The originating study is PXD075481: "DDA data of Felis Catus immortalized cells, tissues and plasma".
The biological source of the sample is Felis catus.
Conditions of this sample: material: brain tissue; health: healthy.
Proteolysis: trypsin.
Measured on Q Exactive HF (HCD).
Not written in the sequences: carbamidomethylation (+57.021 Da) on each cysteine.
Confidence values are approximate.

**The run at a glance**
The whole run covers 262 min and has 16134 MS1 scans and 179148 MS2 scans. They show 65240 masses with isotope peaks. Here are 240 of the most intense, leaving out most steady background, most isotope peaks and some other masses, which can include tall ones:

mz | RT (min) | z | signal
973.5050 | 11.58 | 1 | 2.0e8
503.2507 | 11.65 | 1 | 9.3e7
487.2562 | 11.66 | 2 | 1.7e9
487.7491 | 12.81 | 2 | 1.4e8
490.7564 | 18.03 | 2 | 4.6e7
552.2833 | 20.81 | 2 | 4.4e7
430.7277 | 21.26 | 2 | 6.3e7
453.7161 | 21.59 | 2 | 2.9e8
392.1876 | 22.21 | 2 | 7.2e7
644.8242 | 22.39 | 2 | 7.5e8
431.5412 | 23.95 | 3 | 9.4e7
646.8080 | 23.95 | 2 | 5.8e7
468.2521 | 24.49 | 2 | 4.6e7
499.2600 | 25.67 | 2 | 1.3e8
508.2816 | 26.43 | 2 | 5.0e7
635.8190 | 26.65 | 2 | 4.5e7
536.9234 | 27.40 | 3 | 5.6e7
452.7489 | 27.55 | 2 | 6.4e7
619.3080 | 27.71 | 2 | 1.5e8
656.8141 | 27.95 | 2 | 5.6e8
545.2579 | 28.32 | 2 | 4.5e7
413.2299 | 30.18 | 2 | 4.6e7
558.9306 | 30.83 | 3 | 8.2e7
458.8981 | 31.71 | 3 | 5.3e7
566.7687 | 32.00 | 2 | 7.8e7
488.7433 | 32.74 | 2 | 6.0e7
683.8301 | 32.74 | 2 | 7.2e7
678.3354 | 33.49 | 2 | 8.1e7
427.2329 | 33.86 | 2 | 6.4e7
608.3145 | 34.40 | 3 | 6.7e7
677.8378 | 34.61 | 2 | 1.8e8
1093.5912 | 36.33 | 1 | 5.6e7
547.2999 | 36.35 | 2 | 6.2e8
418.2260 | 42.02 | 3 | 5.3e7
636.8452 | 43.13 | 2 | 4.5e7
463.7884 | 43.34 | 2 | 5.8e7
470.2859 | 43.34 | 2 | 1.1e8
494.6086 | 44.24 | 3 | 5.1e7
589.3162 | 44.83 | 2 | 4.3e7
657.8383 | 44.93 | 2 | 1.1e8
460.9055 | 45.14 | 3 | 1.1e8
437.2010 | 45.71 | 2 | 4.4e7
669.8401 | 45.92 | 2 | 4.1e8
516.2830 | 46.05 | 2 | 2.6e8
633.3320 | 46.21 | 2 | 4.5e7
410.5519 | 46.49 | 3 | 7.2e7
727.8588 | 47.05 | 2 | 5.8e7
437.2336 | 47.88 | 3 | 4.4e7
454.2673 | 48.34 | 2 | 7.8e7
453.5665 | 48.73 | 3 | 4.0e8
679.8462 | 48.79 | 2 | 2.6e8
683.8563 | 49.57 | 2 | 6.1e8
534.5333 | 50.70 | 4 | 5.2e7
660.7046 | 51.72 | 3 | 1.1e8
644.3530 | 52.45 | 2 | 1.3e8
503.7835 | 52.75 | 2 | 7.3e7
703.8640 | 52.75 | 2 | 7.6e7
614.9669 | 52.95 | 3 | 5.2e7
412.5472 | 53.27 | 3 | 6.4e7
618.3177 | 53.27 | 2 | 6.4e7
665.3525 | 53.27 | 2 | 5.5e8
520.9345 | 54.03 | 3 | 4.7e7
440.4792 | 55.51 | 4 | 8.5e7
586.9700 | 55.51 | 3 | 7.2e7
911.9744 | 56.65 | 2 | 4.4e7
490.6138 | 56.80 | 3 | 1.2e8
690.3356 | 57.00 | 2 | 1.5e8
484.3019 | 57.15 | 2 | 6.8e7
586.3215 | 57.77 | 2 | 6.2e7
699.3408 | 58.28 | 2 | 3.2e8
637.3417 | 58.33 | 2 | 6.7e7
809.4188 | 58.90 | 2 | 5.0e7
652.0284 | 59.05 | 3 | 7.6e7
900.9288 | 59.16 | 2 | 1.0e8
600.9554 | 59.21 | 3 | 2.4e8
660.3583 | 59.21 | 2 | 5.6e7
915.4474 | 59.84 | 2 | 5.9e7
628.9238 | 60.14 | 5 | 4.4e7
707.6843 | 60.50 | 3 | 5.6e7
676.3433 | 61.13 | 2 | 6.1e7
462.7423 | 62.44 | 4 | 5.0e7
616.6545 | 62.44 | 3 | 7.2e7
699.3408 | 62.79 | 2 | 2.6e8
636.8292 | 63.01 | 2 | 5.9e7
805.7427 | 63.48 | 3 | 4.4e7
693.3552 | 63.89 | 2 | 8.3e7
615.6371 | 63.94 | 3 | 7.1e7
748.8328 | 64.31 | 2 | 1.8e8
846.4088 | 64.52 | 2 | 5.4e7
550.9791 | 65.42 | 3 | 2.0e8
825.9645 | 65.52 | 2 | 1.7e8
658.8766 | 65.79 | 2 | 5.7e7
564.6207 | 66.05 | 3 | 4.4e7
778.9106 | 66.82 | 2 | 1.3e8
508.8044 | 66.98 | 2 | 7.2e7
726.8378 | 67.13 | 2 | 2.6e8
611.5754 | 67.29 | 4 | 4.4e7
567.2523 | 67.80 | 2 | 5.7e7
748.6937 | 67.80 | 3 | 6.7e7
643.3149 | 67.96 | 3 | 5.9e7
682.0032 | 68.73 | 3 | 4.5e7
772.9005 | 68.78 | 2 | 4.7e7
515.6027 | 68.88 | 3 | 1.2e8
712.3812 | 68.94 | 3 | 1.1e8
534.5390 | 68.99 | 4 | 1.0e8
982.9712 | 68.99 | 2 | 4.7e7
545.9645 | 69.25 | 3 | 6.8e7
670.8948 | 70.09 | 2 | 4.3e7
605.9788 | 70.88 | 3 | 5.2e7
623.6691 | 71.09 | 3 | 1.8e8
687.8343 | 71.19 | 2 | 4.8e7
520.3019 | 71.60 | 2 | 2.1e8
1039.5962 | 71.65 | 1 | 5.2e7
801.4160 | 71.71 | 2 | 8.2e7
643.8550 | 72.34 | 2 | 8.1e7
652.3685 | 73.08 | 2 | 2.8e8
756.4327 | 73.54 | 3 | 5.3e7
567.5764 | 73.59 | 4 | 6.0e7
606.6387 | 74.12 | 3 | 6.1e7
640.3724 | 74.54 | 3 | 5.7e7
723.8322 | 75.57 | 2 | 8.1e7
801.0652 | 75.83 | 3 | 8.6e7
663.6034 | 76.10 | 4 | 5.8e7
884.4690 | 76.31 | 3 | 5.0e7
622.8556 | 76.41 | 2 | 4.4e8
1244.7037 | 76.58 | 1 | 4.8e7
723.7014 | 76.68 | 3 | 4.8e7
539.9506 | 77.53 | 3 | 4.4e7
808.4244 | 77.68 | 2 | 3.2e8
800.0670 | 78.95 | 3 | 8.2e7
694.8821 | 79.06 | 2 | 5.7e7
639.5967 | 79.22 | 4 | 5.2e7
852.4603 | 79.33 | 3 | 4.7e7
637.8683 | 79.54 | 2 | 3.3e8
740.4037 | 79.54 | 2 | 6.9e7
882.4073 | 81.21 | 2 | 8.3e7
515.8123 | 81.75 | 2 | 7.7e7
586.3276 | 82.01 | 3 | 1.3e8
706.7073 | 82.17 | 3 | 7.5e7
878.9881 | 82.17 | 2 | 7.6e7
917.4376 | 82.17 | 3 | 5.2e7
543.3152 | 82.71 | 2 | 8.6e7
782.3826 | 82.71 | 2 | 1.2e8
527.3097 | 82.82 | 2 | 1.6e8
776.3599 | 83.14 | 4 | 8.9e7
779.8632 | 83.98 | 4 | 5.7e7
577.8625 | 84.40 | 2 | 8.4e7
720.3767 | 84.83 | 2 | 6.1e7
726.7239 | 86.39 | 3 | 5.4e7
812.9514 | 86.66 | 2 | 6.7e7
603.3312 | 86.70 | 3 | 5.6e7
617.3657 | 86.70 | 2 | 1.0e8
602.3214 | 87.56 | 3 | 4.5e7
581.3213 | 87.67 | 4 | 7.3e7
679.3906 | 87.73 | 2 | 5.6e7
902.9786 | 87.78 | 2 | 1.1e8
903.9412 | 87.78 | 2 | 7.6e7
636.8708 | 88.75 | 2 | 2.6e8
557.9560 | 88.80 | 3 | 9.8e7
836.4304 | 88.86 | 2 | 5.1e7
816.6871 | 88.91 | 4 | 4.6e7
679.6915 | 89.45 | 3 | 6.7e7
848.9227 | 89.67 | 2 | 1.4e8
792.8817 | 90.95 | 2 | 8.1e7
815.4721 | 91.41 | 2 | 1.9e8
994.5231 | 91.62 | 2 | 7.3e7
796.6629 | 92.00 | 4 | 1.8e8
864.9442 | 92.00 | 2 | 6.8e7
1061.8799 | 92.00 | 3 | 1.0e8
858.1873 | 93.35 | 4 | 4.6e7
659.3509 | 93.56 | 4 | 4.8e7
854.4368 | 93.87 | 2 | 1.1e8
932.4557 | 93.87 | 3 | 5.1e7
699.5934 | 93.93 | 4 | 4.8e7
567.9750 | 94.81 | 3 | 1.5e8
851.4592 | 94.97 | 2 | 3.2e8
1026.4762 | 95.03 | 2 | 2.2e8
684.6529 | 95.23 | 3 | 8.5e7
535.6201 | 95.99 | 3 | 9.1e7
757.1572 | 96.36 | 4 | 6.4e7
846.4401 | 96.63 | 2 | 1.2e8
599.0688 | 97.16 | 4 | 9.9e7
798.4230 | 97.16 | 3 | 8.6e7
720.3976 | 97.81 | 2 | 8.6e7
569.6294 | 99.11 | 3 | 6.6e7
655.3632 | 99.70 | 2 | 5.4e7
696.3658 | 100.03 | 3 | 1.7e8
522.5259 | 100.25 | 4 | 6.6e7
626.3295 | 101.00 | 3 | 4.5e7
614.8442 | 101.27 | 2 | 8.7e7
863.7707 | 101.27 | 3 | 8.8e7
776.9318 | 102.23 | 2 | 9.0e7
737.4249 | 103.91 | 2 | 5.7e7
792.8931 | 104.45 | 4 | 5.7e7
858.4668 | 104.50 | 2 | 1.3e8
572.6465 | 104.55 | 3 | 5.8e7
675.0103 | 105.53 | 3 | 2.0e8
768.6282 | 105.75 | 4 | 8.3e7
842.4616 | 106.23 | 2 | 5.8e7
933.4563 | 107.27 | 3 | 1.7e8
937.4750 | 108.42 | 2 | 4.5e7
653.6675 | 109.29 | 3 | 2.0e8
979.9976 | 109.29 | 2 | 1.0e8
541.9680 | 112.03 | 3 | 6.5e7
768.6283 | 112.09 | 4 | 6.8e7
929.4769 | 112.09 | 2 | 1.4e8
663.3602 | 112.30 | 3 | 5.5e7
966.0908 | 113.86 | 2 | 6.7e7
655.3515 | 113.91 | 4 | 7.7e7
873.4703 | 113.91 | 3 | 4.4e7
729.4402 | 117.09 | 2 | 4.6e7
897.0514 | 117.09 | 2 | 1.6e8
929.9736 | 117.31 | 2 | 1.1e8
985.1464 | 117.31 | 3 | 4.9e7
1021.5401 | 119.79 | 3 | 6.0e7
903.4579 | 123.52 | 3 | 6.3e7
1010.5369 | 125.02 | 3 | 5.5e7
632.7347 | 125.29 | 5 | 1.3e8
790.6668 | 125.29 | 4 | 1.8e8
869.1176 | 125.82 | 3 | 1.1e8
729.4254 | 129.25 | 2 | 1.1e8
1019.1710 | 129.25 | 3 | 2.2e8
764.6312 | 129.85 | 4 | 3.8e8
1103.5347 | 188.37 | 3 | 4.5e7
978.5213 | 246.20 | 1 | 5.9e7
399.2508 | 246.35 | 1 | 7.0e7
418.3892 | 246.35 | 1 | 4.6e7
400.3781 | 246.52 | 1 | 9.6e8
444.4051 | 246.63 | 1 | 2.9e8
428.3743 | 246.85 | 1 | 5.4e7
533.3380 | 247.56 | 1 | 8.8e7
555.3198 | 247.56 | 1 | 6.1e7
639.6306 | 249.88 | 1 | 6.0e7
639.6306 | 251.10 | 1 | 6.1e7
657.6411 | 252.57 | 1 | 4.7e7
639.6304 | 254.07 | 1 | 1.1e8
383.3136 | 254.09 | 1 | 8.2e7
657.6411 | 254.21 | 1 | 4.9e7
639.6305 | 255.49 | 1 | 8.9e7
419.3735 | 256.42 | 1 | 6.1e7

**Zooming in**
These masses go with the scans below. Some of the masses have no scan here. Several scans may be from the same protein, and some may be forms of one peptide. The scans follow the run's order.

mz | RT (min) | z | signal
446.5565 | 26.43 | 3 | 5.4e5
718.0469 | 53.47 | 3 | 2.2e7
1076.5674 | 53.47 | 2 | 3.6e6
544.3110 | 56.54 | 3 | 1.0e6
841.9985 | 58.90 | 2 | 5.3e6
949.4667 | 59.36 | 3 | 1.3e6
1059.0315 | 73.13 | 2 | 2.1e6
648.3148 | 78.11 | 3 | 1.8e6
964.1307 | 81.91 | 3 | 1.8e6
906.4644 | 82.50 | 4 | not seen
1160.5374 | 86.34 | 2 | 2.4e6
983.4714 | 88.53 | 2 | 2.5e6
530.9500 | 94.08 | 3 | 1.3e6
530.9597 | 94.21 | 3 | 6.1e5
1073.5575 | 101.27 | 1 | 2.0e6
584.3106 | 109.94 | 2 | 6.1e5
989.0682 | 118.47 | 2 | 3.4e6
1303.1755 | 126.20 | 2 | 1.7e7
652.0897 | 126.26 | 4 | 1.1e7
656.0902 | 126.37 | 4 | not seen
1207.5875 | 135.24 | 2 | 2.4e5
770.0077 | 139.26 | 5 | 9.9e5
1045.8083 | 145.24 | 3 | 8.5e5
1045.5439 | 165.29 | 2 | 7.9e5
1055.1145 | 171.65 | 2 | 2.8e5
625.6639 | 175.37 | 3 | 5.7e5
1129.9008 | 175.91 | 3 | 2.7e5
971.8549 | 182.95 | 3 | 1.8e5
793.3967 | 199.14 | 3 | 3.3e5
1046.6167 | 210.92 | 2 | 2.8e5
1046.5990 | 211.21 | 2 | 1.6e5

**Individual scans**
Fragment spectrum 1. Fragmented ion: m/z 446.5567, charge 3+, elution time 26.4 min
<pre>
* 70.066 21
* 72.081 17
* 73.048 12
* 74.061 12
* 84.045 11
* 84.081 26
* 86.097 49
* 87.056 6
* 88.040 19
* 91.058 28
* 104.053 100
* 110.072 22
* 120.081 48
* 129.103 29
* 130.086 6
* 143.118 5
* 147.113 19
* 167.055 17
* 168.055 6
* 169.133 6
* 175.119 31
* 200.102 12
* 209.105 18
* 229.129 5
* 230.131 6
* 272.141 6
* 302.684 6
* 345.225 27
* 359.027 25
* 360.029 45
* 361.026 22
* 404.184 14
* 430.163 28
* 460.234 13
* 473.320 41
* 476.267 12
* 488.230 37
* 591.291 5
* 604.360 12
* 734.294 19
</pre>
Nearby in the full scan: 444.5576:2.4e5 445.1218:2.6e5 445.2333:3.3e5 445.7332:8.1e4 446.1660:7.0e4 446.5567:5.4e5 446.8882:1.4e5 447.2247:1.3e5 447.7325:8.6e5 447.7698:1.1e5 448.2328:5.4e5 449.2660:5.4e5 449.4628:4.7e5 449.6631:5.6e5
Candidate sequences: {"MRAEMDMGLRK": 0.90}
Fragment matches: y1^2 at 74.061, imm. E-H2O at 84.045, imm. K-NH3 at 84.081, imm. L/I at 86.097, imm. D at 88.040, imm. M at 104.053, y1-H2O at 129.103, y1-NH3 at 130.086, y1 at 147.113, y5^2 at 302.684, a4 at 460.234, y4 at 473.320, b4 at 488.230, y5 at 604.360, b6 at 734.294

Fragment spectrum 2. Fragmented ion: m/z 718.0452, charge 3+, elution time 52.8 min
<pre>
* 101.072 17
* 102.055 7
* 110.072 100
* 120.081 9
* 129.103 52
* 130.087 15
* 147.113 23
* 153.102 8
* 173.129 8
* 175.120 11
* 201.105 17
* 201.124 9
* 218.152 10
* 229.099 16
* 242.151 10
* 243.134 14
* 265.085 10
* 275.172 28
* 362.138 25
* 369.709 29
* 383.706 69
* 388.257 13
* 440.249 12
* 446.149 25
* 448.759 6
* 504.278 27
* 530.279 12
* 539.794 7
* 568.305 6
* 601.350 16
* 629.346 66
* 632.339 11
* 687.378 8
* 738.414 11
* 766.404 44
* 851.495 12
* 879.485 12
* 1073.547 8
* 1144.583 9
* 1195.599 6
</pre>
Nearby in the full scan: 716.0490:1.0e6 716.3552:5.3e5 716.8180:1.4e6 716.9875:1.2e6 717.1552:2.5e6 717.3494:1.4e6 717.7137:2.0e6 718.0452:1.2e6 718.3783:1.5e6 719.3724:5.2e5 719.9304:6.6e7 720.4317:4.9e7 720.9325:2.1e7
Candidate sequences: {"MREIVHIQIGQCGNQIGAK": 0.99}
Fragment matches: imm. Q at 101.072, imm. E at 102.055, imm. H at 110.072, y1-H2O at 129.103, y1-NH3 at 130.087, y1 at 147.113, y2-NH3 at 201.124, y2 at 218.152, int(IQ) at 242.151, int(EI) at 243.134, y3 at 275.172, b6^2 at 383.706, y4 at 388.257, b7^2 at 440.249, b8^2 at 504.278, b4 at 530.279, a5 at 601.350, b5 at 629.346, y7 at 687.378, a6 at 738.414, b6 at 766.404, a7 at 851.495, b7 at 879.485

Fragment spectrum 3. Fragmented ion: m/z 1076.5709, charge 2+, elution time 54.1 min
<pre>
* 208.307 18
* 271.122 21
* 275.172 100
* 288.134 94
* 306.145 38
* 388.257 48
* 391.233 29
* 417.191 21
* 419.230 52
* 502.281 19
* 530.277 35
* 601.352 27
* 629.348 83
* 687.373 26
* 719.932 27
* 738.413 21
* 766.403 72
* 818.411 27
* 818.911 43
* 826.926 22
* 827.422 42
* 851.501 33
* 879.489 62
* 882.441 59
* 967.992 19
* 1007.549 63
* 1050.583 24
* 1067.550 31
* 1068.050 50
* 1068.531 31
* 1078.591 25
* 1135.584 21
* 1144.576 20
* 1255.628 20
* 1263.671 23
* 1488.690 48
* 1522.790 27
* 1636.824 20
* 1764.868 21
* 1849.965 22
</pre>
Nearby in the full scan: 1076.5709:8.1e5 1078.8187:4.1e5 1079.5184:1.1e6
Same neutral mass as scan 2, in a different charge state. The peaks in common include scan 2's b4, b5, b6, b7, y3, y4 and y7.
Candidate sequences: {"MREIVHIQIGQCGNQIGAK": 0.99}
Fragment matches: b2-NH3 at 271.122, y3 at 275.172, y4 at 388.257, b3 at 417.191, a4 at 502.281, b4 at 530.277, a5 at 601.352, b5 at 629.348, y7 at 687.373, a6 at 738.413, b6 at 766.403, b14^2 at 818.911, b7 at 879.489, b17^2 at 967.992, b8 at 1007.549, prec-H2O^2 at 1067.550, prec-NH3^2 at 1068.050, b14 at 1636.824, b15 at 1764.868

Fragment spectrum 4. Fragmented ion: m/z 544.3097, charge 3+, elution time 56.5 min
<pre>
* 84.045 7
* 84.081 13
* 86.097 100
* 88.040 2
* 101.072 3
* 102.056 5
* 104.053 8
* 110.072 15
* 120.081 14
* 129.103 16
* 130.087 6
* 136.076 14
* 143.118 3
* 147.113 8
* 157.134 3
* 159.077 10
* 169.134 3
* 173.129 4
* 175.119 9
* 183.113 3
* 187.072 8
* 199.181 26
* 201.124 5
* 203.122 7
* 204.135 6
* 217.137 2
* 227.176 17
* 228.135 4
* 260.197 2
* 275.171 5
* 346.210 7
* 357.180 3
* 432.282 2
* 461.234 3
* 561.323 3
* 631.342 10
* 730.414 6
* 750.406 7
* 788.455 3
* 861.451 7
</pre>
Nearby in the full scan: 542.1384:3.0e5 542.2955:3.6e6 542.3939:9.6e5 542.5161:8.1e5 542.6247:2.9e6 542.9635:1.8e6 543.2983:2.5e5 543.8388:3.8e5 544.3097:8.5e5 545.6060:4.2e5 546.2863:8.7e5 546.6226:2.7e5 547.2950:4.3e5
Candidate sequences: {"KQMRILMVGLDAAGK": 0.99}
Fragment matches: imm. Q-NH3 at 84.045, imm. K-NH3 at 84.081, imm. L/I at 86.097, imm. D at 88.040, imm. Q at 101.072, imm. M at 104.053, b2-H2O^2 at 120.081, y1-H2O at 129.103, y1-NH3 at 130.087, y1 at 147.113, int(DA-CO) at 159.077, int(DA) at 187.072, int(IL-CO) at 199.181, y2 at 204.135, int(IL) at 227.176, y3 at 275.171, y4 at 346.210, int(GLDA) at 357.180, y5 at 461.234, y7 at 631.342, y8 at 730.414, y9 at 861.451

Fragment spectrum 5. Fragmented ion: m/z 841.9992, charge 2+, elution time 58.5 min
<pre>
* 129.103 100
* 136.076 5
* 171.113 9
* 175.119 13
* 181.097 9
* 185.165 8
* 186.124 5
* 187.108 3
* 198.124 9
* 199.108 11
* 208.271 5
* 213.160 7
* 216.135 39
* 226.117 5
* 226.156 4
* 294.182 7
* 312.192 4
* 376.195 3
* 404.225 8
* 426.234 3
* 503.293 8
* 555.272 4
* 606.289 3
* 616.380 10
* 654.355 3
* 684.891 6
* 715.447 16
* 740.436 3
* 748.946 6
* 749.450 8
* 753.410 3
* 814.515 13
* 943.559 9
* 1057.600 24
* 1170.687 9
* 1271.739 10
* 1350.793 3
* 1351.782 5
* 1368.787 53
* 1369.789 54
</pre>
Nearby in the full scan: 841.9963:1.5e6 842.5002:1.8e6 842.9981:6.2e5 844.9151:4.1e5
Candidate sequences: unidentified

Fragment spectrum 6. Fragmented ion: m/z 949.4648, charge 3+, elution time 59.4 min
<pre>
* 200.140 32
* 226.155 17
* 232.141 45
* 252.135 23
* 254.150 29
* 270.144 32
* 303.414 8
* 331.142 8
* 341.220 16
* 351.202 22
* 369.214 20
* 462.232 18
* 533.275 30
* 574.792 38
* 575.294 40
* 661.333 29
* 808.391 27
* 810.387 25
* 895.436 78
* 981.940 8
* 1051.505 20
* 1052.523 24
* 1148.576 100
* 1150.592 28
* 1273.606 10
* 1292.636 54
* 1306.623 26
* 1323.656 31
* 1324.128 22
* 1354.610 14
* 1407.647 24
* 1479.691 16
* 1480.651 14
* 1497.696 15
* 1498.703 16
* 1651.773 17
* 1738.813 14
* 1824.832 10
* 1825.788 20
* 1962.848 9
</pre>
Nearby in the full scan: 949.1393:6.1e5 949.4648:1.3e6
Candidate sequences: {"AKPATVLTTHSSGWDGSPGVSFQATEGR selected as M+2": 0.90}
Fragment matches: b2 at 200.140, int(KP) at 226.155, y2 at 232.141, int(PAT-H2O) at 252.135, int(PGV) at 254.150, int(PAT) at 270.144, int(SGW) at 331.142, b7^2 at 341.220, b4-NH3 at 351.202, int(PATV) at 369.214, y4 at 462.232, y5 at 533.275, y11^2 at 574.792, y11^2+i at 575.294, y6 at 661.333, y7 at 808.391, y8 at 895.436, y10 at 1051.505, y11 at 1148.576, y13 at 1292.636, y14 at 1407.647, y18 at 1824.832

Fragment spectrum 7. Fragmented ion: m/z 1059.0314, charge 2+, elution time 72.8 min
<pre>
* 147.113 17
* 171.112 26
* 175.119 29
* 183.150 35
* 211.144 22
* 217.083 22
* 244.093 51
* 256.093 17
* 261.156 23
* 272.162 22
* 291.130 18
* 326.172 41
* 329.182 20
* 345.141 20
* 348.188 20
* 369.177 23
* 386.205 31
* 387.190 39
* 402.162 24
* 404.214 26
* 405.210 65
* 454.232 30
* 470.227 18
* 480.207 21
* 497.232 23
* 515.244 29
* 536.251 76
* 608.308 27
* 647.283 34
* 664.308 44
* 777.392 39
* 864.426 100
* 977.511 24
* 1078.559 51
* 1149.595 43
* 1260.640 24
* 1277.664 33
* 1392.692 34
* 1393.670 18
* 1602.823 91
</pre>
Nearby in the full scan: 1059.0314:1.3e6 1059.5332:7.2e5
Candidate sequences: {"LGTDQPLDQATISLQMGSNK": 0.99}
Fragment matches: y1 at 147.113, b2 at 171.112, int(PL-CO) at 183.150, int(PL) at 211.144, int(TD) at 217.083, int(DQ) at 244.093, y2 at 261.156, b3 at 272.162, int(PLD) at 326.172, int(SLQ) at 329.182, int(TDQ) at 345.141, y3 at 348.188, b4-H2O at 369.177, b4 at 387.190, int(GTDQ) at 402.162, y4 at 405.210, int(DQPL) at 454.232, b5-H2O at 497.232, b5 at 515.244, y5 at 536.251, y6-NH3 at 647.283, y6 at 664.308, y7 at 777.392, y8 at 864.426, y9 at 977.511, y10 at 1078.559, y11 at 1149.595, y12-NH3 at 1260.640, y12 at 1277.664, y13 at 1392.692, y15 at 1602.823

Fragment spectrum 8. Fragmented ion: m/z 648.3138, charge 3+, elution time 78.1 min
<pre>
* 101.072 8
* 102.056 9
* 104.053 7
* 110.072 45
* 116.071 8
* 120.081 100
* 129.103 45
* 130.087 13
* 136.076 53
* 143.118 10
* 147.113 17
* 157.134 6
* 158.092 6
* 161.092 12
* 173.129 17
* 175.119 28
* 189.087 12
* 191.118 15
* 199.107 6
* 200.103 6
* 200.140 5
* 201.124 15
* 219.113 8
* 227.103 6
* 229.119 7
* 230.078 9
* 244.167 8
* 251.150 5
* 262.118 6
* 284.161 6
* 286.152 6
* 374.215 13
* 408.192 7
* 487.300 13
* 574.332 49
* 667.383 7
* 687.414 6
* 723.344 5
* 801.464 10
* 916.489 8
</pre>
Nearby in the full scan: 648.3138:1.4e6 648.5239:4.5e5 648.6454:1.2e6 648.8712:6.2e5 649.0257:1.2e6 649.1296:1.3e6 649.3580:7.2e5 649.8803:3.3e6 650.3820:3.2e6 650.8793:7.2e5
Candidate sequences: {"TSIDAYDNFDNISLAQR": 0.99}
Fragment matches: imm. Q at 101.072, imm. F at 120.081, imm. Y at 136.076, y1-NH3 at 158.092, a2 at 161.092, int(SI-CO) at 173.129, y1 at 175.119, b2 at 189.087, int(AQ) at 200.103, int(SI) at 201.124, int(ID) at 229.119, int(DN) at 230.078, int(NF) at 262.118, b3-H2O at 284.161, y2-NH3 at 286.152, y3 at 374.215, y4 at 487.300, y5 at 574.332, y6 at 687.414, y7 at 801.464, y8 at 916.489

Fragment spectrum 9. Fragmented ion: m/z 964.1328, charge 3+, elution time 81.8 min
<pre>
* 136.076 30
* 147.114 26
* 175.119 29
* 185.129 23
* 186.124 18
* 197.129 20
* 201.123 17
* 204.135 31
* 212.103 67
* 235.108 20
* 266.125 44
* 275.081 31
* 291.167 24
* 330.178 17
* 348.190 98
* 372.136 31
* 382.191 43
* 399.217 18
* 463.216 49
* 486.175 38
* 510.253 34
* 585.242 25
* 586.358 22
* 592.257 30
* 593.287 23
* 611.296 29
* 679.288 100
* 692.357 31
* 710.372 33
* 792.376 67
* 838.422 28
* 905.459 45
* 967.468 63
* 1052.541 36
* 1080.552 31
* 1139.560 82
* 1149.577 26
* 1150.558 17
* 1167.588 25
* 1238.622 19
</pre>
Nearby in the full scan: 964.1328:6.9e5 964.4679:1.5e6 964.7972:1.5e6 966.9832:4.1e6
Candidate sequences: {"IMHQTVQELSPNCNVSFLLSEDGSGK": 0.99}
Fragment matches: y1 at 147.114, y2-H2O at 186.124, int(TV) at 201.123, y2 at 204.135, int(PN) at 212.103, int(SF) at 235.108, int(HQ) at 266.125, int(NC) at 275.081, y3 at 291.167, y4-H2O at 330.178, y4 at 348.190, int(PNC) at 372.136, b3 at 382.191, y5 at 463.216, int(PNCN) at 486.175, b4 at 510.253, int(PNCNV) at 585.242, y6 at 592.257, b5-H2O at 593.287, b5 at 611.296, y7 at 679.288, b6-H2O at 692.357, b6 at 710.372, y8 at 792.376, b7 at 838.422, y9 at 905.459, b8 at 967.468, y10 at 1052.541, b9 at 1080.552, y11 at 1139.560, b10-H2O at 1149.577, b10-NH3 at 1150.558, b10 at 1167.588, y12 at 1238.622

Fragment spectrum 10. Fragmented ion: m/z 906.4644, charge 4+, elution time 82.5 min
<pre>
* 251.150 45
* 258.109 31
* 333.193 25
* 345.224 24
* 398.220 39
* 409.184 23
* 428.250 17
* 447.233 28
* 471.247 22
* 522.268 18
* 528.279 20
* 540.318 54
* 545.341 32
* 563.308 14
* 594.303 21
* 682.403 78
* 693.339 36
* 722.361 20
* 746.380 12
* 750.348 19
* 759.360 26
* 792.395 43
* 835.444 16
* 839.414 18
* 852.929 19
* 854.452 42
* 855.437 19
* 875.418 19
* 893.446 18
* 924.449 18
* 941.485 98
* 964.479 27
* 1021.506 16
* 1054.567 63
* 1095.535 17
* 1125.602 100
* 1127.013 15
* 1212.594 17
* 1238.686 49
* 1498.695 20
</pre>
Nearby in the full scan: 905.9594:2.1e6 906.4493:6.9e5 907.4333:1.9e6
Candidate sequences: not identified

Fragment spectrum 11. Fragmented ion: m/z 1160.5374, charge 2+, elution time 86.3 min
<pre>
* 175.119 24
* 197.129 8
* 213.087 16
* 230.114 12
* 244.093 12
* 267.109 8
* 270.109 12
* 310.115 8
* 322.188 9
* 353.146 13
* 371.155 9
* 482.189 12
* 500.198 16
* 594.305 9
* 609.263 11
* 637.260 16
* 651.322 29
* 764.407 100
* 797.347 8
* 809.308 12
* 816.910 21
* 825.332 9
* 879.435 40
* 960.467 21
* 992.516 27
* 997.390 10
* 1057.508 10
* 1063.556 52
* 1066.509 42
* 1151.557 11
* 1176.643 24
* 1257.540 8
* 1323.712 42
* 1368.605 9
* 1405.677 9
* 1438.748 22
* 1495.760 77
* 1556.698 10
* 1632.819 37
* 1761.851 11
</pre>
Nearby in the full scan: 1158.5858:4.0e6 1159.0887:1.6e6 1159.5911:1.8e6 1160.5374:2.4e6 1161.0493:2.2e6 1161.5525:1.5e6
Candidate sequences: {"STPDGTEHGDFLALDLGGTNFR": 0.99}
Fragment matches: y1 at 175.119, int(PD) at 213.087, int(EH) at 267.109, int(PDG) at 270.109, int(HGD) at 310.115, y2 at 322.188, int(TPDG) at 371.155, int(PDGTE) at 500.198, y5 at 594.305, int(PDGTEH) at 637.260, y6 at 651.322, y7 at 764.407, a8 at 797.347, y15^2 at 816.910, b8 at 825.332, y8 at 879.435, y18^2 at 960.467, y9 at 992.516, b10 at 997.390, y20-H2O^2 at 1057.508, y10 at 1063.556, y20^2 at 1066.509, y11 at 1176.643, b12 at 1257.540, y12 at 1323.712, y13 at 1438.748, y14 at 1495.760, b15 at 1556.698, y15 at 1632.819, y16 at 1761.851

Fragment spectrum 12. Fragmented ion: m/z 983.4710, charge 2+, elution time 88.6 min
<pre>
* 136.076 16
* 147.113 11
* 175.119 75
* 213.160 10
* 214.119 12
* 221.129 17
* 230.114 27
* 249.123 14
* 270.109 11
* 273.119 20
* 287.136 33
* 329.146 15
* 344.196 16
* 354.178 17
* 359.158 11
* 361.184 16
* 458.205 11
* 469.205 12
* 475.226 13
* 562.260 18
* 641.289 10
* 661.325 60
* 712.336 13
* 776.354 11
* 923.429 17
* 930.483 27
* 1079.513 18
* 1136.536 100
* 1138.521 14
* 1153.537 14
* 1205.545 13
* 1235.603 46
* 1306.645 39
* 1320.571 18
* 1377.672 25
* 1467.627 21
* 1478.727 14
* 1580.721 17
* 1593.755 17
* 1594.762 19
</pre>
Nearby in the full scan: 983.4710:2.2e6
Candidate sequences: {"TQGVLFDCDGVLWNGER": 0.99}
Fragment matches: y1 at 175.119, b2 at 230.114, b3-NH3 at 270.109, b3 at 287.136, y3 at 361.184, y4-NH3 at 458.205, y4 at 475.226, y8 at 930.483, y10 at 1205.545, y11 at 1320.571, y12 at 1467.627, y13 at 1580.721
Likely interfering peptide: GTGGVDTAAVGGVFDVSNADR/2 at m/z 982.97, with b4 at 273.119, y5 at 562.260, y6 at 661.325, y7 at 776.354, y8 at 923.429, y10 at 1079.513, y11 at 1136.536, y12 at 1235.603, y13 at 1306.645, y14 at 1377.672, y15 at 1478.727, y16 at 1593.755

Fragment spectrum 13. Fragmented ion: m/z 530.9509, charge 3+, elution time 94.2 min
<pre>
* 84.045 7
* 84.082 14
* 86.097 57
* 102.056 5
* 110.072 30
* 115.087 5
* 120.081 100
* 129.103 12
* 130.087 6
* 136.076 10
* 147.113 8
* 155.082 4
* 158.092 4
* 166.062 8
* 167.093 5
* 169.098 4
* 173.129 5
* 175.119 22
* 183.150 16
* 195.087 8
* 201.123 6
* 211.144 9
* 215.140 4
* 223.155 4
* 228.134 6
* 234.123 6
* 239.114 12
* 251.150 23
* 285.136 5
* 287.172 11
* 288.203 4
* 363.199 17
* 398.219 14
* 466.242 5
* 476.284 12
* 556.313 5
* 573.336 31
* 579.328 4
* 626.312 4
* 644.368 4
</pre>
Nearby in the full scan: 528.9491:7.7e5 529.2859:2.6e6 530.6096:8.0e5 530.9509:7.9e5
Candidate sequences: {"LHFFTPGFAPLTSR": 0.99}
Fragment matches: imm. L/I at 86.097, imm. H at 110.072, imm. F at 120.081, int(PG) at 155.082, y1-NH3 at 158.092, int(AP) at 169.098, y1 at 175.119, int(PL-CO) at 183.150, int(PL) at 211.144, int(LT) at 215.140, a2 at 223.155, b2 at 251.150, int(HF) at 285.136, y5^2 at 287.172, y3 at 363.199, b3 at 398.219, y4 at 476.284, y5-NH3 at 556.313, y5 at 573.336, y6 at 644.368

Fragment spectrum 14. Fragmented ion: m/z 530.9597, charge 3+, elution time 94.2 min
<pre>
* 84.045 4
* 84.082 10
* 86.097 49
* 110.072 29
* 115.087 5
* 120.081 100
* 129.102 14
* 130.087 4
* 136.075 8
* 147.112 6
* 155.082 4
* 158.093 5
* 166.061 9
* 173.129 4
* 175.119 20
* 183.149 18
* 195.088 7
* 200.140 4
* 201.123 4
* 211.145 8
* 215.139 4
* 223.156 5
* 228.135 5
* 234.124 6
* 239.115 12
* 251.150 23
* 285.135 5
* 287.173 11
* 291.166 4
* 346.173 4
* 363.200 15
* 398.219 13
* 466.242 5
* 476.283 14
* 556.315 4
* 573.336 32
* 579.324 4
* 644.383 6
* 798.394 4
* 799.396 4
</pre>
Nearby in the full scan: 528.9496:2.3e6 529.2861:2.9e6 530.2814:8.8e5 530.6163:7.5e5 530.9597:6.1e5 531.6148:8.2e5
Same precursor as scan 13 and at about the same time. Recurring here: scan 13's b2, b3, y1, y3, y4, y5 and y5^2.
Candidate sequences: {"LHFFTPGFAPLTSR": 0.99}
Fragment matches: imm. L/I at 86.097, imm. H at 110.072, imm. F at 120.081, int(PG) at 155.082, y1-NH3 at 158.093, y1 at 175.119, int(PL-CO) at 183.149, int(PL) at 211.145, int(LT) at 215.139, a2 at 223.156, b2 at 251.150, int(HF) at 285.135, y5^2 at 287.173, y3-NH3 at 346.173, y3 at 363.200, b3 at 398.219, y4 at 476.283, y5-NH3 at 556.315, y5 at 573.336

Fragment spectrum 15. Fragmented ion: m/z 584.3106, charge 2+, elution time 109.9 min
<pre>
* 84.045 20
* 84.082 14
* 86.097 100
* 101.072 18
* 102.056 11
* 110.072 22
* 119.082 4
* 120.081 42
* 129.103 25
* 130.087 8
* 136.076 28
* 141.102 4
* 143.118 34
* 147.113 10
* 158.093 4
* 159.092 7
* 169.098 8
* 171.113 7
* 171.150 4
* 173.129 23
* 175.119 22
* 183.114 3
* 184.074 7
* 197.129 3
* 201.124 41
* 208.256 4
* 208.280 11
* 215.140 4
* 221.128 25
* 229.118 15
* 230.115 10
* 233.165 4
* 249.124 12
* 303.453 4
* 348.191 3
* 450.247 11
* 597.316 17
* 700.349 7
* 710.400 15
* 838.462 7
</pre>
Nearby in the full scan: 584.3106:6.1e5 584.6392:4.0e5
Candidate sequences: {"DLTQLFGFAR": 0.99}
Fragment matches: imm. Q-NH3 at 84.045, imm. L/I at 86.097, imm. Q at 101.072, imm. F at 120.081, y1-NH3 at 158.093, y1 at 175.119, int(LT-H2O) at 197.129, a2 at 201.124, int(LT) at 215.140, b2 at 229.118, int(TQ) at 230.115, y4 at 450.247, y5 at 597.316, y6 at 710.400, y7 at 838.462

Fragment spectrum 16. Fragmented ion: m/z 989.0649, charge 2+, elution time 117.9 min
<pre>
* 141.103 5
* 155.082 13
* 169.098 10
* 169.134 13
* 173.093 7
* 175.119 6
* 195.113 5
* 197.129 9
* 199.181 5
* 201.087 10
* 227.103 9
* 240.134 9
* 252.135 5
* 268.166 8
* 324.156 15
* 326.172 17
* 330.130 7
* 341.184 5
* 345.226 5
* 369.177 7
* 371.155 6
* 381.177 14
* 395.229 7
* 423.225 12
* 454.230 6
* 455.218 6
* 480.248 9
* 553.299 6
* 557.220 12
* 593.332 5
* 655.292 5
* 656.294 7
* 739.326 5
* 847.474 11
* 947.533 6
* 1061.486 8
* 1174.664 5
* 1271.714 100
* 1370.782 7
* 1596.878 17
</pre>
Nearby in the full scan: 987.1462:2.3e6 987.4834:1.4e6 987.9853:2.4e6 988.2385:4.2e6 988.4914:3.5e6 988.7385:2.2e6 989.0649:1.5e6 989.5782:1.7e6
Candidate sequences: {"LLGPPEVPGAVFVLGGEGLR": 0.90}
Fragment matches: y1 at 175.119, a2 at 199.181, int(GPP) at 252.135, int(LGP) at 268.166, int(PPE) at 324.156, int(PEV) at 326.172, y3 at 345.226, int(GPPE) at 381.177, int(PPEV) at 423.225, int(PEVPG) at 480.248, y17^2 at 847.474, y9 at 947.533, y12 at 1174.664, y13 at 1271.714, y14 at 1370.782, y16 at 1596.878

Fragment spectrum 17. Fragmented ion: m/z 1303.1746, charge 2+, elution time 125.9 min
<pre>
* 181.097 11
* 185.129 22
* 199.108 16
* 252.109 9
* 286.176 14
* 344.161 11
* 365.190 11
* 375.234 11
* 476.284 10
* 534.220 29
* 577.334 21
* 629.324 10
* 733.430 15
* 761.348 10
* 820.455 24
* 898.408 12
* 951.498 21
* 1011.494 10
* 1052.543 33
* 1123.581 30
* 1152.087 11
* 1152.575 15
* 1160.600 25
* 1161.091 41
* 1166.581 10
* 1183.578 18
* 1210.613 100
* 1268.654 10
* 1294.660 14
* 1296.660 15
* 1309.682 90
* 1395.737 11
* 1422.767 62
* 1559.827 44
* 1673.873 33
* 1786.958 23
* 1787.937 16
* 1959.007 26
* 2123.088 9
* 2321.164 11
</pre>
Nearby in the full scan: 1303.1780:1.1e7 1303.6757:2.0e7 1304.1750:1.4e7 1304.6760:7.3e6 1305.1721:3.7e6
Candidate sequences: {"LAAPSYGDLN[Deamidated]HLVSLTMSGVTTSLR selected as M+1": 0.85}
Fragment matches: b2 at 185.129, y3 at 375.234, y4 at 476.284, y5 at 577.334, y7 at 733.430, y8 at 820.455, y9 at 951.498, y10 at 1052.543, y22-NH3^2 at 1166.581, y23^2 at 1210.613

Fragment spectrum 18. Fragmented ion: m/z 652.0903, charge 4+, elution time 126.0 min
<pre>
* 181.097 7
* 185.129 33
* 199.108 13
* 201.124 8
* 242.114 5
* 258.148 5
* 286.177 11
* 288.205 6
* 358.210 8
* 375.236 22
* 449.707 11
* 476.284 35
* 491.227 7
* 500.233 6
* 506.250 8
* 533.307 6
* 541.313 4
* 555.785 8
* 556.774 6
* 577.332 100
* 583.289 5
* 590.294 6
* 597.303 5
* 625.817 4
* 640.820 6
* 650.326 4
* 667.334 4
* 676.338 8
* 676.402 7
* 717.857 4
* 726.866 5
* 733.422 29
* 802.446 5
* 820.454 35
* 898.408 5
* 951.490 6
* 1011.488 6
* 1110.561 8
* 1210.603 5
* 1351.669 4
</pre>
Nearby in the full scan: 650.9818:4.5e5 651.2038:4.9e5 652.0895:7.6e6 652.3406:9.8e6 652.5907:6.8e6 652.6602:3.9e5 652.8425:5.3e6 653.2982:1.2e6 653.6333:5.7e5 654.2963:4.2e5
Candidate sequences: {"LAAPSYGDLN[Deamidated]HLVSLTMSGVTTSLR selected as M+1": 0.60, "LAAPSYGDLNHLVSLTMSGVTTSLR selected as M+2": 0.30}
Fragment matches (first sequence): b2 at 185.129, int(SL) at 201.124, y2 at 288.205, y3-NH3 at 358.210, y3 at 375.236, y4 at 476.284, y5 at 577.332, y6 at 676.402, y7 at 733.422, y8-H2O at 802.446, y8 at 820.454, y9 at 951.490, y23^2 at 1210.603

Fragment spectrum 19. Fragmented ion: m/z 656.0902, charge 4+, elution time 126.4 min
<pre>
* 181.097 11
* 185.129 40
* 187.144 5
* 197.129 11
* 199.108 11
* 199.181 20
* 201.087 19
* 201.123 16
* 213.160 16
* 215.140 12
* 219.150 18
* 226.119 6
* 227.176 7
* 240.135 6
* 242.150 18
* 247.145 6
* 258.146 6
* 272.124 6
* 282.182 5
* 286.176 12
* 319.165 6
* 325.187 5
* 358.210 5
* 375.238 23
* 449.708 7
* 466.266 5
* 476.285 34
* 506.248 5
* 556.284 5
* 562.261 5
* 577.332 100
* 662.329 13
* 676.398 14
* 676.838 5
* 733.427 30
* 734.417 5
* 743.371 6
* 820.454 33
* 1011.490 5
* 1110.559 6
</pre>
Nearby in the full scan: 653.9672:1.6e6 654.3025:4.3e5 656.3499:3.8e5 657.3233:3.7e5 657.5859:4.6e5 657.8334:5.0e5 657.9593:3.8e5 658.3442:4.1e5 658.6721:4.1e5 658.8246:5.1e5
Candidate sequences: {"LAAPSYGDLN[Deamidated]HLVSLTM[Oxidation]SGVTTSLR selected as M+1": 0.55, "LAAPSYGDLNHLVSLTM[Oxidation]SGVTTSLR selected as M+2": 0.30}
Fragment matches (first sequence): b2 at 185.129, int(LT-CO) at 187.144, int(LT-H2O) at 197.129, int(SL) at 201.123, int(LV) at 213.160, int(LT) at 215.140, int(AAP) at 240.135, int(GVT) at 258.146, y3-NH3 at 358.210, y3 at 375.238, y4 at 476.285, b11-NH3^2 at 562.261, y5 at 577.332, y6 at 676.398, b13^2 at 676.838, y7 at 733.427, y8 at 820.454

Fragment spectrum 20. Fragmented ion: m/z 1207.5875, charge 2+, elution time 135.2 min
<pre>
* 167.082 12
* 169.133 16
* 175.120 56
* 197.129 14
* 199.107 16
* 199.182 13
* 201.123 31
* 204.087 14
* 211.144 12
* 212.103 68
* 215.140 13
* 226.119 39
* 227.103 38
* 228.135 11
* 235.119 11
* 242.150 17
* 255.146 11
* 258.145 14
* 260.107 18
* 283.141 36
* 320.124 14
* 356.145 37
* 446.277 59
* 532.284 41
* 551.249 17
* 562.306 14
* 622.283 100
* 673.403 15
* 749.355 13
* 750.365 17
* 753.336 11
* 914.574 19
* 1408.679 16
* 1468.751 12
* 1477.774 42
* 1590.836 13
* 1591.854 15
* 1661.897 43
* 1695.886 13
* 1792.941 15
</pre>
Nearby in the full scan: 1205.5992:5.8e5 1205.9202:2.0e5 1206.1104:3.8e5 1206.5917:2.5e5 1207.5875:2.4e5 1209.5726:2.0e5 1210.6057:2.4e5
Candidate sequences: {"[Gln->pyro-Glu]-QDLPNAMAISEMTDKLGLQSLR": 0.90}
Fragment matches: y1 at 175.120, int(PNA) at 283.141, b5 at 551.249, b6 at 622.283, y6 at 673.403, y8 at 914.574, y13 at 1477.774, y15 at 1661.897, y16 at 1792.941

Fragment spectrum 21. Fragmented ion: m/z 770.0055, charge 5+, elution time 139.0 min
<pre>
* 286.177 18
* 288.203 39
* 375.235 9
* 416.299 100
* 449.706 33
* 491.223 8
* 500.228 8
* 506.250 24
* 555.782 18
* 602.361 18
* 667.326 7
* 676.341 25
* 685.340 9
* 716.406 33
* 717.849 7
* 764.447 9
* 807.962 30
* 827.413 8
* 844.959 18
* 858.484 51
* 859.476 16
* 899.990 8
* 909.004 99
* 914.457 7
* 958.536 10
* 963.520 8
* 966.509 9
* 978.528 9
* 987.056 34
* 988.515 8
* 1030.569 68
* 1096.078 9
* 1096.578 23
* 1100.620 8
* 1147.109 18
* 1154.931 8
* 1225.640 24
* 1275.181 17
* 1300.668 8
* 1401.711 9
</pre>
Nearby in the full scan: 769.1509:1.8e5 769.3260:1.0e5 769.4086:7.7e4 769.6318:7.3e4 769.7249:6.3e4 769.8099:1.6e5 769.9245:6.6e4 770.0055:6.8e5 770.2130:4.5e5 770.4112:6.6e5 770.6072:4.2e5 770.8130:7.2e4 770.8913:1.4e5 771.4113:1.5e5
Candidate sequences: {"LAAPSYGDLN[Deamidated]HLVSLTMSGVTTSLRFPGQLNADLRK selected as M+2": 0.50, "LAAPSYGDLNHLVSLTMSGVTTSLRFPGQLNADLRK selected as M+3": 0.40}
Fragment matches (first sequence): y3 at 416.299, y5 at 602.361, y6 at 716.406, y13^2 at 764.447, y14^2 at 807.962, b16^2 at 827.413, y15^2 at 858.484, y16-H2O^2 at 899.990, y16^2 at 909.004, y17^2 at 958.536, y18-NH3^2 at 978.528, y18^2 at 987.056, y19^2 at 1030.569, y20^2 at 1096.078, y20^2+i at 1096.578

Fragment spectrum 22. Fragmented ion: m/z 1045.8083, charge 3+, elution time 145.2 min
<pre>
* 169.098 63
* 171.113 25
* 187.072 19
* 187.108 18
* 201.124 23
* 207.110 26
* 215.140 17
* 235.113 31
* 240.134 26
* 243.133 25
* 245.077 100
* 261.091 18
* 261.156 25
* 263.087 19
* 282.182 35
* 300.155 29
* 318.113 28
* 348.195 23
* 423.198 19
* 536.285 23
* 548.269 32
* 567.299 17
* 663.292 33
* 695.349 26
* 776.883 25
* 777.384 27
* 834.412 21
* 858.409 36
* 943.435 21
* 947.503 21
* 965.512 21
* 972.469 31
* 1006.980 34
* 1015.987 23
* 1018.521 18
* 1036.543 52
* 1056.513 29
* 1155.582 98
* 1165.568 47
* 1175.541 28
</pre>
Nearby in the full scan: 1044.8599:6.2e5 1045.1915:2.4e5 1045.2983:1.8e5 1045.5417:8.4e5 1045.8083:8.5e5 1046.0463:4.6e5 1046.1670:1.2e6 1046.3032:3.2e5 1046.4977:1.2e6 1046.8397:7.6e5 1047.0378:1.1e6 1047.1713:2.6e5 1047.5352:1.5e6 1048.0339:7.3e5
Candidate sequences: {"AYLASGQHDLVPHYYVESIADLMEGLED": 0.90}
Fragment matches: int(GL) at 171.113, int(AD) at 187.072, int(SI) at 201.124, a2 at 207.110, int(LE-CO) at 215.140, int(LE) at 243.133, y2-H2O at 245.077, int(ME) at 261.091, y2 at 263.087, int(IAD) at 300.155, int(MEG) at 318.113, b3 at 348.195, b13^2 at 695.349, b14^2 at 776.883, b14^2+i at 777.384, b15^2 at 858.409, b9 at 943.435, b17^2 at 972.469, b18-H2O^2 at 1006.980, b18^2 at 1015.987, b10 at 1056.513, b11 at 1155.582, b21^2 at 1165.568

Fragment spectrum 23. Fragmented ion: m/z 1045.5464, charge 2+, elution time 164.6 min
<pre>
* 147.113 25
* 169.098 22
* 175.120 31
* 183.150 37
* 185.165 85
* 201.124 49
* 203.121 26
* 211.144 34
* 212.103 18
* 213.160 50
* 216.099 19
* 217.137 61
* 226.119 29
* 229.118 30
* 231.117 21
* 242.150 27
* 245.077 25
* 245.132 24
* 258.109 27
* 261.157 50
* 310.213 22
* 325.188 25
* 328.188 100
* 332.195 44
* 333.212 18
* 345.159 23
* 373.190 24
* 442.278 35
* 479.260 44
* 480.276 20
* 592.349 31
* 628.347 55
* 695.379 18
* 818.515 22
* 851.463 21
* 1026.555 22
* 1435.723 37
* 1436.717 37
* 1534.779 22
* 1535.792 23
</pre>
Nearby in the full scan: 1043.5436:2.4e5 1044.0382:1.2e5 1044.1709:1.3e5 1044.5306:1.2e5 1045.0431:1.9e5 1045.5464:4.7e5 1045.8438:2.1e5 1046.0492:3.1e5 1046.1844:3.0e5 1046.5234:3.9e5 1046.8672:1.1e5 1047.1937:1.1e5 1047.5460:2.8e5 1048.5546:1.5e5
Candidate sequences: {"MLQEDELQDAVLLLFANK": 0.90}
Fragment matches: y1 at 147.113, a2 at 217.137, b2 at 245.132, y2 at 261.157, y3 at 332.195, b3 at 373.190, y4 at 479.260, y5 at 592.349, y7 at 818.515
Likely interfering peptide: MVNPIVFFDIAVDGEPLGR/2 at m/z 1045.07, with y1 at 175.120, b2 at 231.117, b3 at 345.159, y4 at 442.278, y6 at 628.347, y10 at 1026.555, y13 at 1435.723

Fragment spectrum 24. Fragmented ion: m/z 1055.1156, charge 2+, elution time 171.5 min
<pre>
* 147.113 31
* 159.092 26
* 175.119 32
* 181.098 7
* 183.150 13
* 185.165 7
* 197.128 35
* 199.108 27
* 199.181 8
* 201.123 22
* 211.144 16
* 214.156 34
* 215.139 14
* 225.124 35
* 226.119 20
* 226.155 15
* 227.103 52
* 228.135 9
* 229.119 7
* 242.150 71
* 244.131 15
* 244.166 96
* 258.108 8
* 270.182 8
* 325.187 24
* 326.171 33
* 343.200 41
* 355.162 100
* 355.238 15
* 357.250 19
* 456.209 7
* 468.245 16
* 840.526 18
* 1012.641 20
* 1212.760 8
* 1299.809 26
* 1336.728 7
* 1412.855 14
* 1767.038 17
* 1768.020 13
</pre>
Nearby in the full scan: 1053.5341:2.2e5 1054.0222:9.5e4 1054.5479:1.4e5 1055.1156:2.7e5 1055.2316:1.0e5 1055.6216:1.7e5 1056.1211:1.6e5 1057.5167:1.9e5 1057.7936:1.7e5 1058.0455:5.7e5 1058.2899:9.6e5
Candidate sequences: {"QLTPEQLSSLSTLLQLLPK": 0.99}
Fragment matches: y1 at 147.113, int(TP-H2O) at 181.098, int(LP-CO) at 183.150, int(LT-H2O) at 197.128, int(TP) at 199.108, int(LS) at 201.123, int(LP) at 211.144, a2 at 214.156, int(LT) at 215.139, b2-NH3 at 225.124, y2-H2O at 226.155, int(PE) at 227.103, b2 at 242.150, y2 at 244.166, int(EQ) at 258.108, b3-H2O at 325.187, b3-NH3 at 326.171, b3 at 343.200, int(PEQ) at 355.162, y3 at 357.250, int(TPEQ) at 456.209, int(PEQL) at 468.245, y9 at 1012.641, y11 at 1212.760, y16 at 1767.038

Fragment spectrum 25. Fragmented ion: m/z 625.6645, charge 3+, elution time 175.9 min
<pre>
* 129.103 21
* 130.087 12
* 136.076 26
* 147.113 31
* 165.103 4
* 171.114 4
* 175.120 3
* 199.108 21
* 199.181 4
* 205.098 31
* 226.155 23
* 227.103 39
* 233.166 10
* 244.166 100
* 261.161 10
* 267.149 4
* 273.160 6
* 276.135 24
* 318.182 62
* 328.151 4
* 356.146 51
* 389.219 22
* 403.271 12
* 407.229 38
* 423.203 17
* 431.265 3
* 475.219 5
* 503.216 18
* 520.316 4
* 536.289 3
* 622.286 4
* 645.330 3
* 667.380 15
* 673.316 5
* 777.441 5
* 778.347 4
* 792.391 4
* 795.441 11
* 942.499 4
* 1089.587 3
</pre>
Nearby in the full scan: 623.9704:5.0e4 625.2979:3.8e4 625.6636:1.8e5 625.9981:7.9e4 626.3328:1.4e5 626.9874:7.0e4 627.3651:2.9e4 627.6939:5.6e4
Candidate sequences: {"FGLIPEEFFQFLYPK": 0.99}
Fragment matches: y1-H2O at 129.103, y1-NH3 at 130.087, imm. Y at 136.076, y1 at 147.113, int(GL) at 171.114, int(PE-CO) at 199.108, b2 at 205.098, y2-H2O at 226.155, int(PE) at 227.103, int(FL-CO) at 233.166, y2 at 244.166, int(FL) at 261.161, int(FQ) at 276.135, b3 at 318.182, int(PEE) at 356.146, y3-H2O at 389.219, a4 at 403.271, y3 at 407.229, int(FFQ) at 423.203, b4 at 431.265, int(PEEF) at 503.216, y4 at 520.316, int(FQFL) at 536.289, y5 at 667.380, int(PEEFFQ) at 778.347, y6 at 795.441, y8 at 1089.587

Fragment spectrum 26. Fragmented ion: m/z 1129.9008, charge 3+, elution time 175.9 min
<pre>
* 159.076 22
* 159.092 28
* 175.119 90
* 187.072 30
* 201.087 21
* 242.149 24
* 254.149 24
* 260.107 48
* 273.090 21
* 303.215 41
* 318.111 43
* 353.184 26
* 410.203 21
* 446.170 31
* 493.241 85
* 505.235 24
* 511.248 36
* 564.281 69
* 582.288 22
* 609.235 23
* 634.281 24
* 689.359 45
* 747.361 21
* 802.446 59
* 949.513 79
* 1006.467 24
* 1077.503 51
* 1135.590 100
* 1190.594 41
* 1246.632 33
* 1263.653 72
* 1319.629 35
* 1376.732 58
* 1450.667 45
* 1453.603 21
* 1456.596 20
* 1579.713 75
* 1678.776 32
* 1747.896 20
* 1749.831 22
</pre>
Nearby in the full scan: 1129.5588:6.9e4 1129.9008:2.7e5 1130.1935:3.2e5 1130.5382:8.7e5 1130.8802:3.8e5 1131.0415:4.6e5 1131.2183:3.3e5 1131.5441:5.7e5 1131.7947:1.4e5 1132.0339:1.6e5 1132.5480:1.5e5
Candidate sequences: {"DAMQYASESKDTELAEELLQWFLQEEKR": 0.90}
Fragment matches: a2 at 159.076, imm. W at 159.092, y1 at 175.119, b2 at 187.072, int(AE) at 201.087, int(LQ) at 242.149, int(MQ) at 260.107, y2 at 303.215, b3 at 318.111, b4 at 446.170, b5 at 609.235, y5 at 689.359, y6 at 802.446, y7 at 949.513, y8 at 1135.590, y20^2 at 1246.632, y9 at 1263.653, y10 at 1376.732, b13 at 1456.596, y13 at 1747.896

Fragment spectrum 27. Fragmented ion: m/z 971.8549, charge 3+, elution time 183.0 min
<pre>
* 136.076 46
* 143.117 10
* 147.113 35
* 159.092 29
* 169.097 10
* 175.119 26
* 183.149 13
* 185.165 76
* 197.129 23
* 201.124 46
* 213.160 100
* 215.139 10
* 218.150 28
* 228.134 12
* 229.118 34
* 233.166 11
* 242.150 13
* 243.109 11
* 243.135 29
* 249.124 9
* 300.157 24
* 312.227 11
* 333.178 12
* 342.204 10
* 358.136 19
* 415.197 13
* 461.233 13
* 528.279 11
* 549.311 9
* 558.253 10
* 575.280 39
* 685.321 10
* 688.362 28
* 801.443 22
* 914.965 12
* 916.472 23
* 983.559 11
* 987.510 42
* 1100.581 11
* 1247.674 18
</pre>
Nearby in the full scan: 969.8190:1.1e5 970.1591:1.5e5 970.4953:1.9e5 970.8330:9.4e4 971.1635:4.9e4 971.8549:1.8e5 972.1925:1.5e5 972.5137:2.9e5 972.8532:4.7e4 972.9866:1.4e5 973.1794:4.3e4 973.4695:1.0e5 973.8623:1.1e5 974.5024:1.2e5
Candidate sequences: {"VLVEWLKDPSQELEFIADILNQDAK": 0.99}
Fragment matches: y1 at 147.113, imm. W at 159.092, a2 at 185.165, y2-NH3 at 201.124, b2 at 213.160, int(EL-CO) at 215.139, y2 at 218.150, int(LN) at 228.134, int(VE) at 229.118, int(NQ) at 243.109, int(EL) at 243.135, int(IAD) at 300.157, b3 at 312.227, y3 at 333.178, int(LVE) at 342.204, int(NQD) at 358.136, int(VEW) at 415.197, y4 at 461.233, int(LVEW) at 528.279, y5-NH3 at 558.253, y5 at 575.280, y6 at 688.362, y7 at 801.443, y8 at 916.472, b8 at 983.559, y9 at 987.510, y10 at 1100.581, y11 at 1247.674

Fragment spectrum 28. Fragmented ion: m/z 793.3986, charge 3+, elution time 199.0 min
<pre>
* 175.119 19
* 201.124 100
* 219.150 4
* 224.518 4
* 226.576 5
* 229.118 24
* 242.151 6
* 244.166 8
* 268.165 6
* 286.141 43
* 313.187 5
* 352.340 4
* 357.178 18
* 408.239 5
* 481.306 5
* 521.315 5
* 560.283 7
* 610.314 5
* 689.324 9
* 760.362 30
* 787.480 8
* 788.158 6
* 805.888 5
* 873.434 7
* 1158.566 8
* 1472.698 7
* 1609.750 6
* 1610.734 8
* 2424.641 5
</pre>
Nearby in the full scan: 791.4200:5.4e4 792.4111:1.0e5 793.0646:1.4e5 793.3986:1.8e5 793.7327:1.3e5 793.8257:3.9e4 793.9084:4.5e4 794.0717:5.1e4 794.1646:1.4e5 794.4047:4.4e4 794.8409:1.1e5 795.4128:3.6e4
Candidate sequences: unassigned

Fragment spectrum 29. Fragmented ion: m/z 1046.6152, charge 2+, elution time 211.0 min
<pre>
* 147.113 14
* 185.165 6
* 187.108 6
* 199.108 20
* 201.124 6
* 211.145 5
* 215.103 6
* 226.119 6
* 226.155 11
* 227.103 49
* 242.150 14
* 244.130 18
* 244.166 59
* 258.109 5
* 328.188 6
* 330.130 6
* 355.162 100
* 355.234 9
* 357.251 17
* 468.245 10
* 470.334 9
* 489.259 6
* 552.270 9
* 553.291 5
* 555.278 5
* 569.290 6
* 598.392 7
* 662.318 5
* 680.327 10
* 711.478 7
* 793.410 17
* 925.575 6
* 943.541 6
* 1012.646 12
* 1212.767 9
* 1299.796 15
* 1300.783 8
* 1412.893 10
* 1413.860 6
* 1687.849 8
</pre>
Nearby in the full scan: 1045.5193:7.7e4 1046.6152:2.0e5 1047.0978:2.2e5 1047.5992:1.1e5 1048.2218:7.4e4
Compared with scan 24, the neutral mass is about 17.00 Da lighter. Recurring here: that scan's y1, y2, y3, y9 and y11.
Candidate sequences: {"[Gln->pyro-Glu]-QLTPEQLSSLSTLLQLLPK": 0.99}
Fragment matches: y1 at 147.113, y2-H2O at 226.155, y2 at 244.166, int(PEQ) at 355.162, int(LLQ) at 355.234, y3 at 357.251, int(PEQL) at 468.245, y4 at 470.334, b5 at 552.270, int(PEQLS) at 555.278, y5 at 598.392, b6-H2O at 662.318, b6 at 680.327, y6 at 711.478, b7 at 793.410, y9 at 1012.646, y11 at 1212.767, y12 at 1299.796, y13 at 1412.893

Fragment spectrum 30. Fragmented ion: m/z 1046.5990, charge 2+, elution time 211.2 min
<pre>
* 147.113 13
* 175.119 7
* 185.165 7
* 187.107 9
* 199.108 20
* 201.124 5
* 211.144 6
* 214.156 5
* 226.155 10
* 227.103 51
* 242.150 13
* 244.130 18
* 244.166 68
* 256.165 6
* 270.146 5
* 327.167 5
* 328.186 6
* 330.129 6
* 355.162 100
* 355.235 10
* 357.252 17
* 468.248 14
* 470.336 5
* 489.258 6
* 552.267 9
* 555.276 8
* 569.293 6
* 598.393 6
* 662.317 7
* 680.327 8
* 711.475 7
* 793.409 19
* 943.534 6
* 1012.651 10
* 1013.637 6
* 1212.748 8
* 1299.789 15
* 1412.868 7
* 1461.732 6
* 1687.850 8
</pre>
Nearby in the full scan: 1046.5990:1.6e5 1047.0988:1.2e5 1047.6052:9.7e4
The same precursor as scan 29 and at about the same time. Shared peaks include that scan's y3, y4, y5, y6, y9, y11, y12 and y13.
Candidate sequences: {"[Gln->pyro-Glu]-QLTPEQLSSLSTLLQLLPK": 0.99}
Fragment matches: y1 at 147.113, y2-H2O at 226.155, y2 at 244.166, int(PEQ) at 355.162, int(LLQ) at 355.235, y3 at 357.252, int(PEQL) at 468.248, y4 at 470.336, b5 at 552.267, int(PEQLS) at 555.276, y5 at 598.393, b6-H2O at 662.317, b6 at 680.327, y6 at 711.475, b7 at 793.409, y9 at 1012.651, y11 at 1212.748, y12 at 1299.789, y13 at 1412.868

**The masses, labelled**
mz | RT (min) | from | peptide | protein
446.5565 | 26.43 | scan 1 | MRAEMDMGLRK | HK1
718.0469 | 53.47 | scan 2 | MREIVHIQIGQCGNQIGAK | TUBB1
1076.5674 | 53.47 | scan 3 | MREIVHIQIGQCGNQIGAK | TUBB1
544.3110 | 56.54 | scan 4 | KQMRILMVGLDAAGK | a variant or close relative of ARF3
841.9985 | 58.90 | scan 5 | unassigned | -
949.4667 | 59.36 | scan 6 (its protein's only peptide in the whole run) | AKPATVLTTHSSGWDGSPGVSFQATEGR selected as M+2 | MAP6D1 (rests on one peptide)
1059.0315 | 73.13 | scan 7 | LGTDQPLDQATISLQMGSNK | CNN1
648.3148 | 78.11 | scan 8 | TSIDAYDNFDNISLAQR | CLTC
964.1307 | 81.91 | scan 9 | IMHQTVQELSPNCNVSFLLSEDGSGK | HK1
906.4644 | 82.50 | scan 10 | unassigned | -
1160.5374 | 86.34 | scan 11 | STPDGTEHGDFLALDLGGTNFR | HK1
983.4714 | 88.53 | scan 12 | TQGVLFDCDGVLWNGER | PDXP
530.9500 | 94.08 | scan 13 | LHFFTPGFAPLTSR | TUBB1
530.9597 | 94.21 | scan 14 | LHFFTPGFAPLTSR | TUBB1
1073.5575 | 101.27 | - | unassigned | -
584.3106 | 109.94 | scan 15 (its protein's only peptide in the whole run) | DLTQLFGFAR | DPP7 (rests on one peptide)
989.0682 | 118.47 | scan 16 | LLGPPEVPGAVFVLGGEGLR | PDXP
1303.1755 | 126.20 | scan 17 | LAAPSYGDLN[Deamidated]HLVSLTMSGVTTSLR selected as M+1 | TUBB1
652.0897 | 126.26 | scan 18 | LAAPSYGDLN[Deamidated]HLVSLTMSGVTTSLR selected as M+1 (uncertain) | TUBB1
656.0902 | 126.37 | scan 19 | LAAPSYGDLN[Deamidated]HLVSLTM[Oxidation]SGVTTSLR selected as M+1 (uncertain) | TUBB1
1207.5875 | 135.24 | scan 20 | [Gln->pyro-Glu]-QDLPNAMAISEMTDKLGLQSLR | a variant or close relative of ARF3
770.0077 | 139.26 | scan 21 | LAAPSYGDLN[Deamidated]HLVSLTMSGVTTSLRFPGQLNADLRK selected as M+2 (uncertain) | TUBB1
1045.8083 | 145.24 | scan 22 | AYLASGQHDLVPHYYVESIADLMEGLED | PDXP
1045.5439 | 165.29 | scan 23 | MLQEDELQDAVLLLFANK | a variant or close relative of ARF3
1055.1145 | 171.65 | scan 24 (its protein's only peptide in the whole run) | QLTPEQLSSLSTLLQLLPK | PTPRN (rests on one peptide)
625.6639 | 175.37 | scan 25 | FGLIPEEFFQFLYPK | ATP5PB
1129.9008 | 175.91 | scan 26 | DAMQYASESKDTELAEELLQWFLQEEKR | CLTC
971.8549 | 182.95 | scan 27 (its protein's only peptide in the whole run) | VLVEWLKDPSQELEFIADILNQDAK | FNTA (rests on one peptide)
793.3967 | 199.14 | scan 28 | unassigned | -
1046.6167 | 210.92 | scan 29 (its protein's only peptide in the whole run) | [Gln->pyro-Glu]-QLTPEQLSSLSTLLQLLPK | PTPRN (rests on one peptide)
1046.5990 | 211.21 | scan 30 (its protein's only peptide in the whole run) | [Gln->pyro-Glu]-QLTPEQLSSLSTLLQLLPK | PTPRN (rests on one peptide)

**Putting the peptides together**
- Scans 1, 9 and 11: 3 peptides of hexokinase (HK1, A0ABI7Y7U3). These scans cover residues 630-640, 657-678 and 1013-1038 of its 1056 residues.
- Scans 2, 3, 13, 14, 17, 18, 19 and 21: 4 peptides of Tubulin beta chain (TUBB1, B5LX42). These scans cover residues 1-19, 217-252 and 263-276 of its 457 residues.
- Scans 4, 20 and 23: 3 peptides of ADP-ribosylation factor (ARF3, A0ABI8AK63) or of its close relatives.
- Scans 8 and 26: 2 peptides of Clathrin heavy chain (CLTC, A0ABI7Z5T9). These scans cover residues 1482-1498 and 1536-1563 of its 1682 residues.
- Scans 12, 16 and 22: 3 peptides of Pyridoxal phosphatase (PDXP, A0ABI8A1X9). These scans cover residues 19-35, 100-119 and 269-296 of its 296 residues.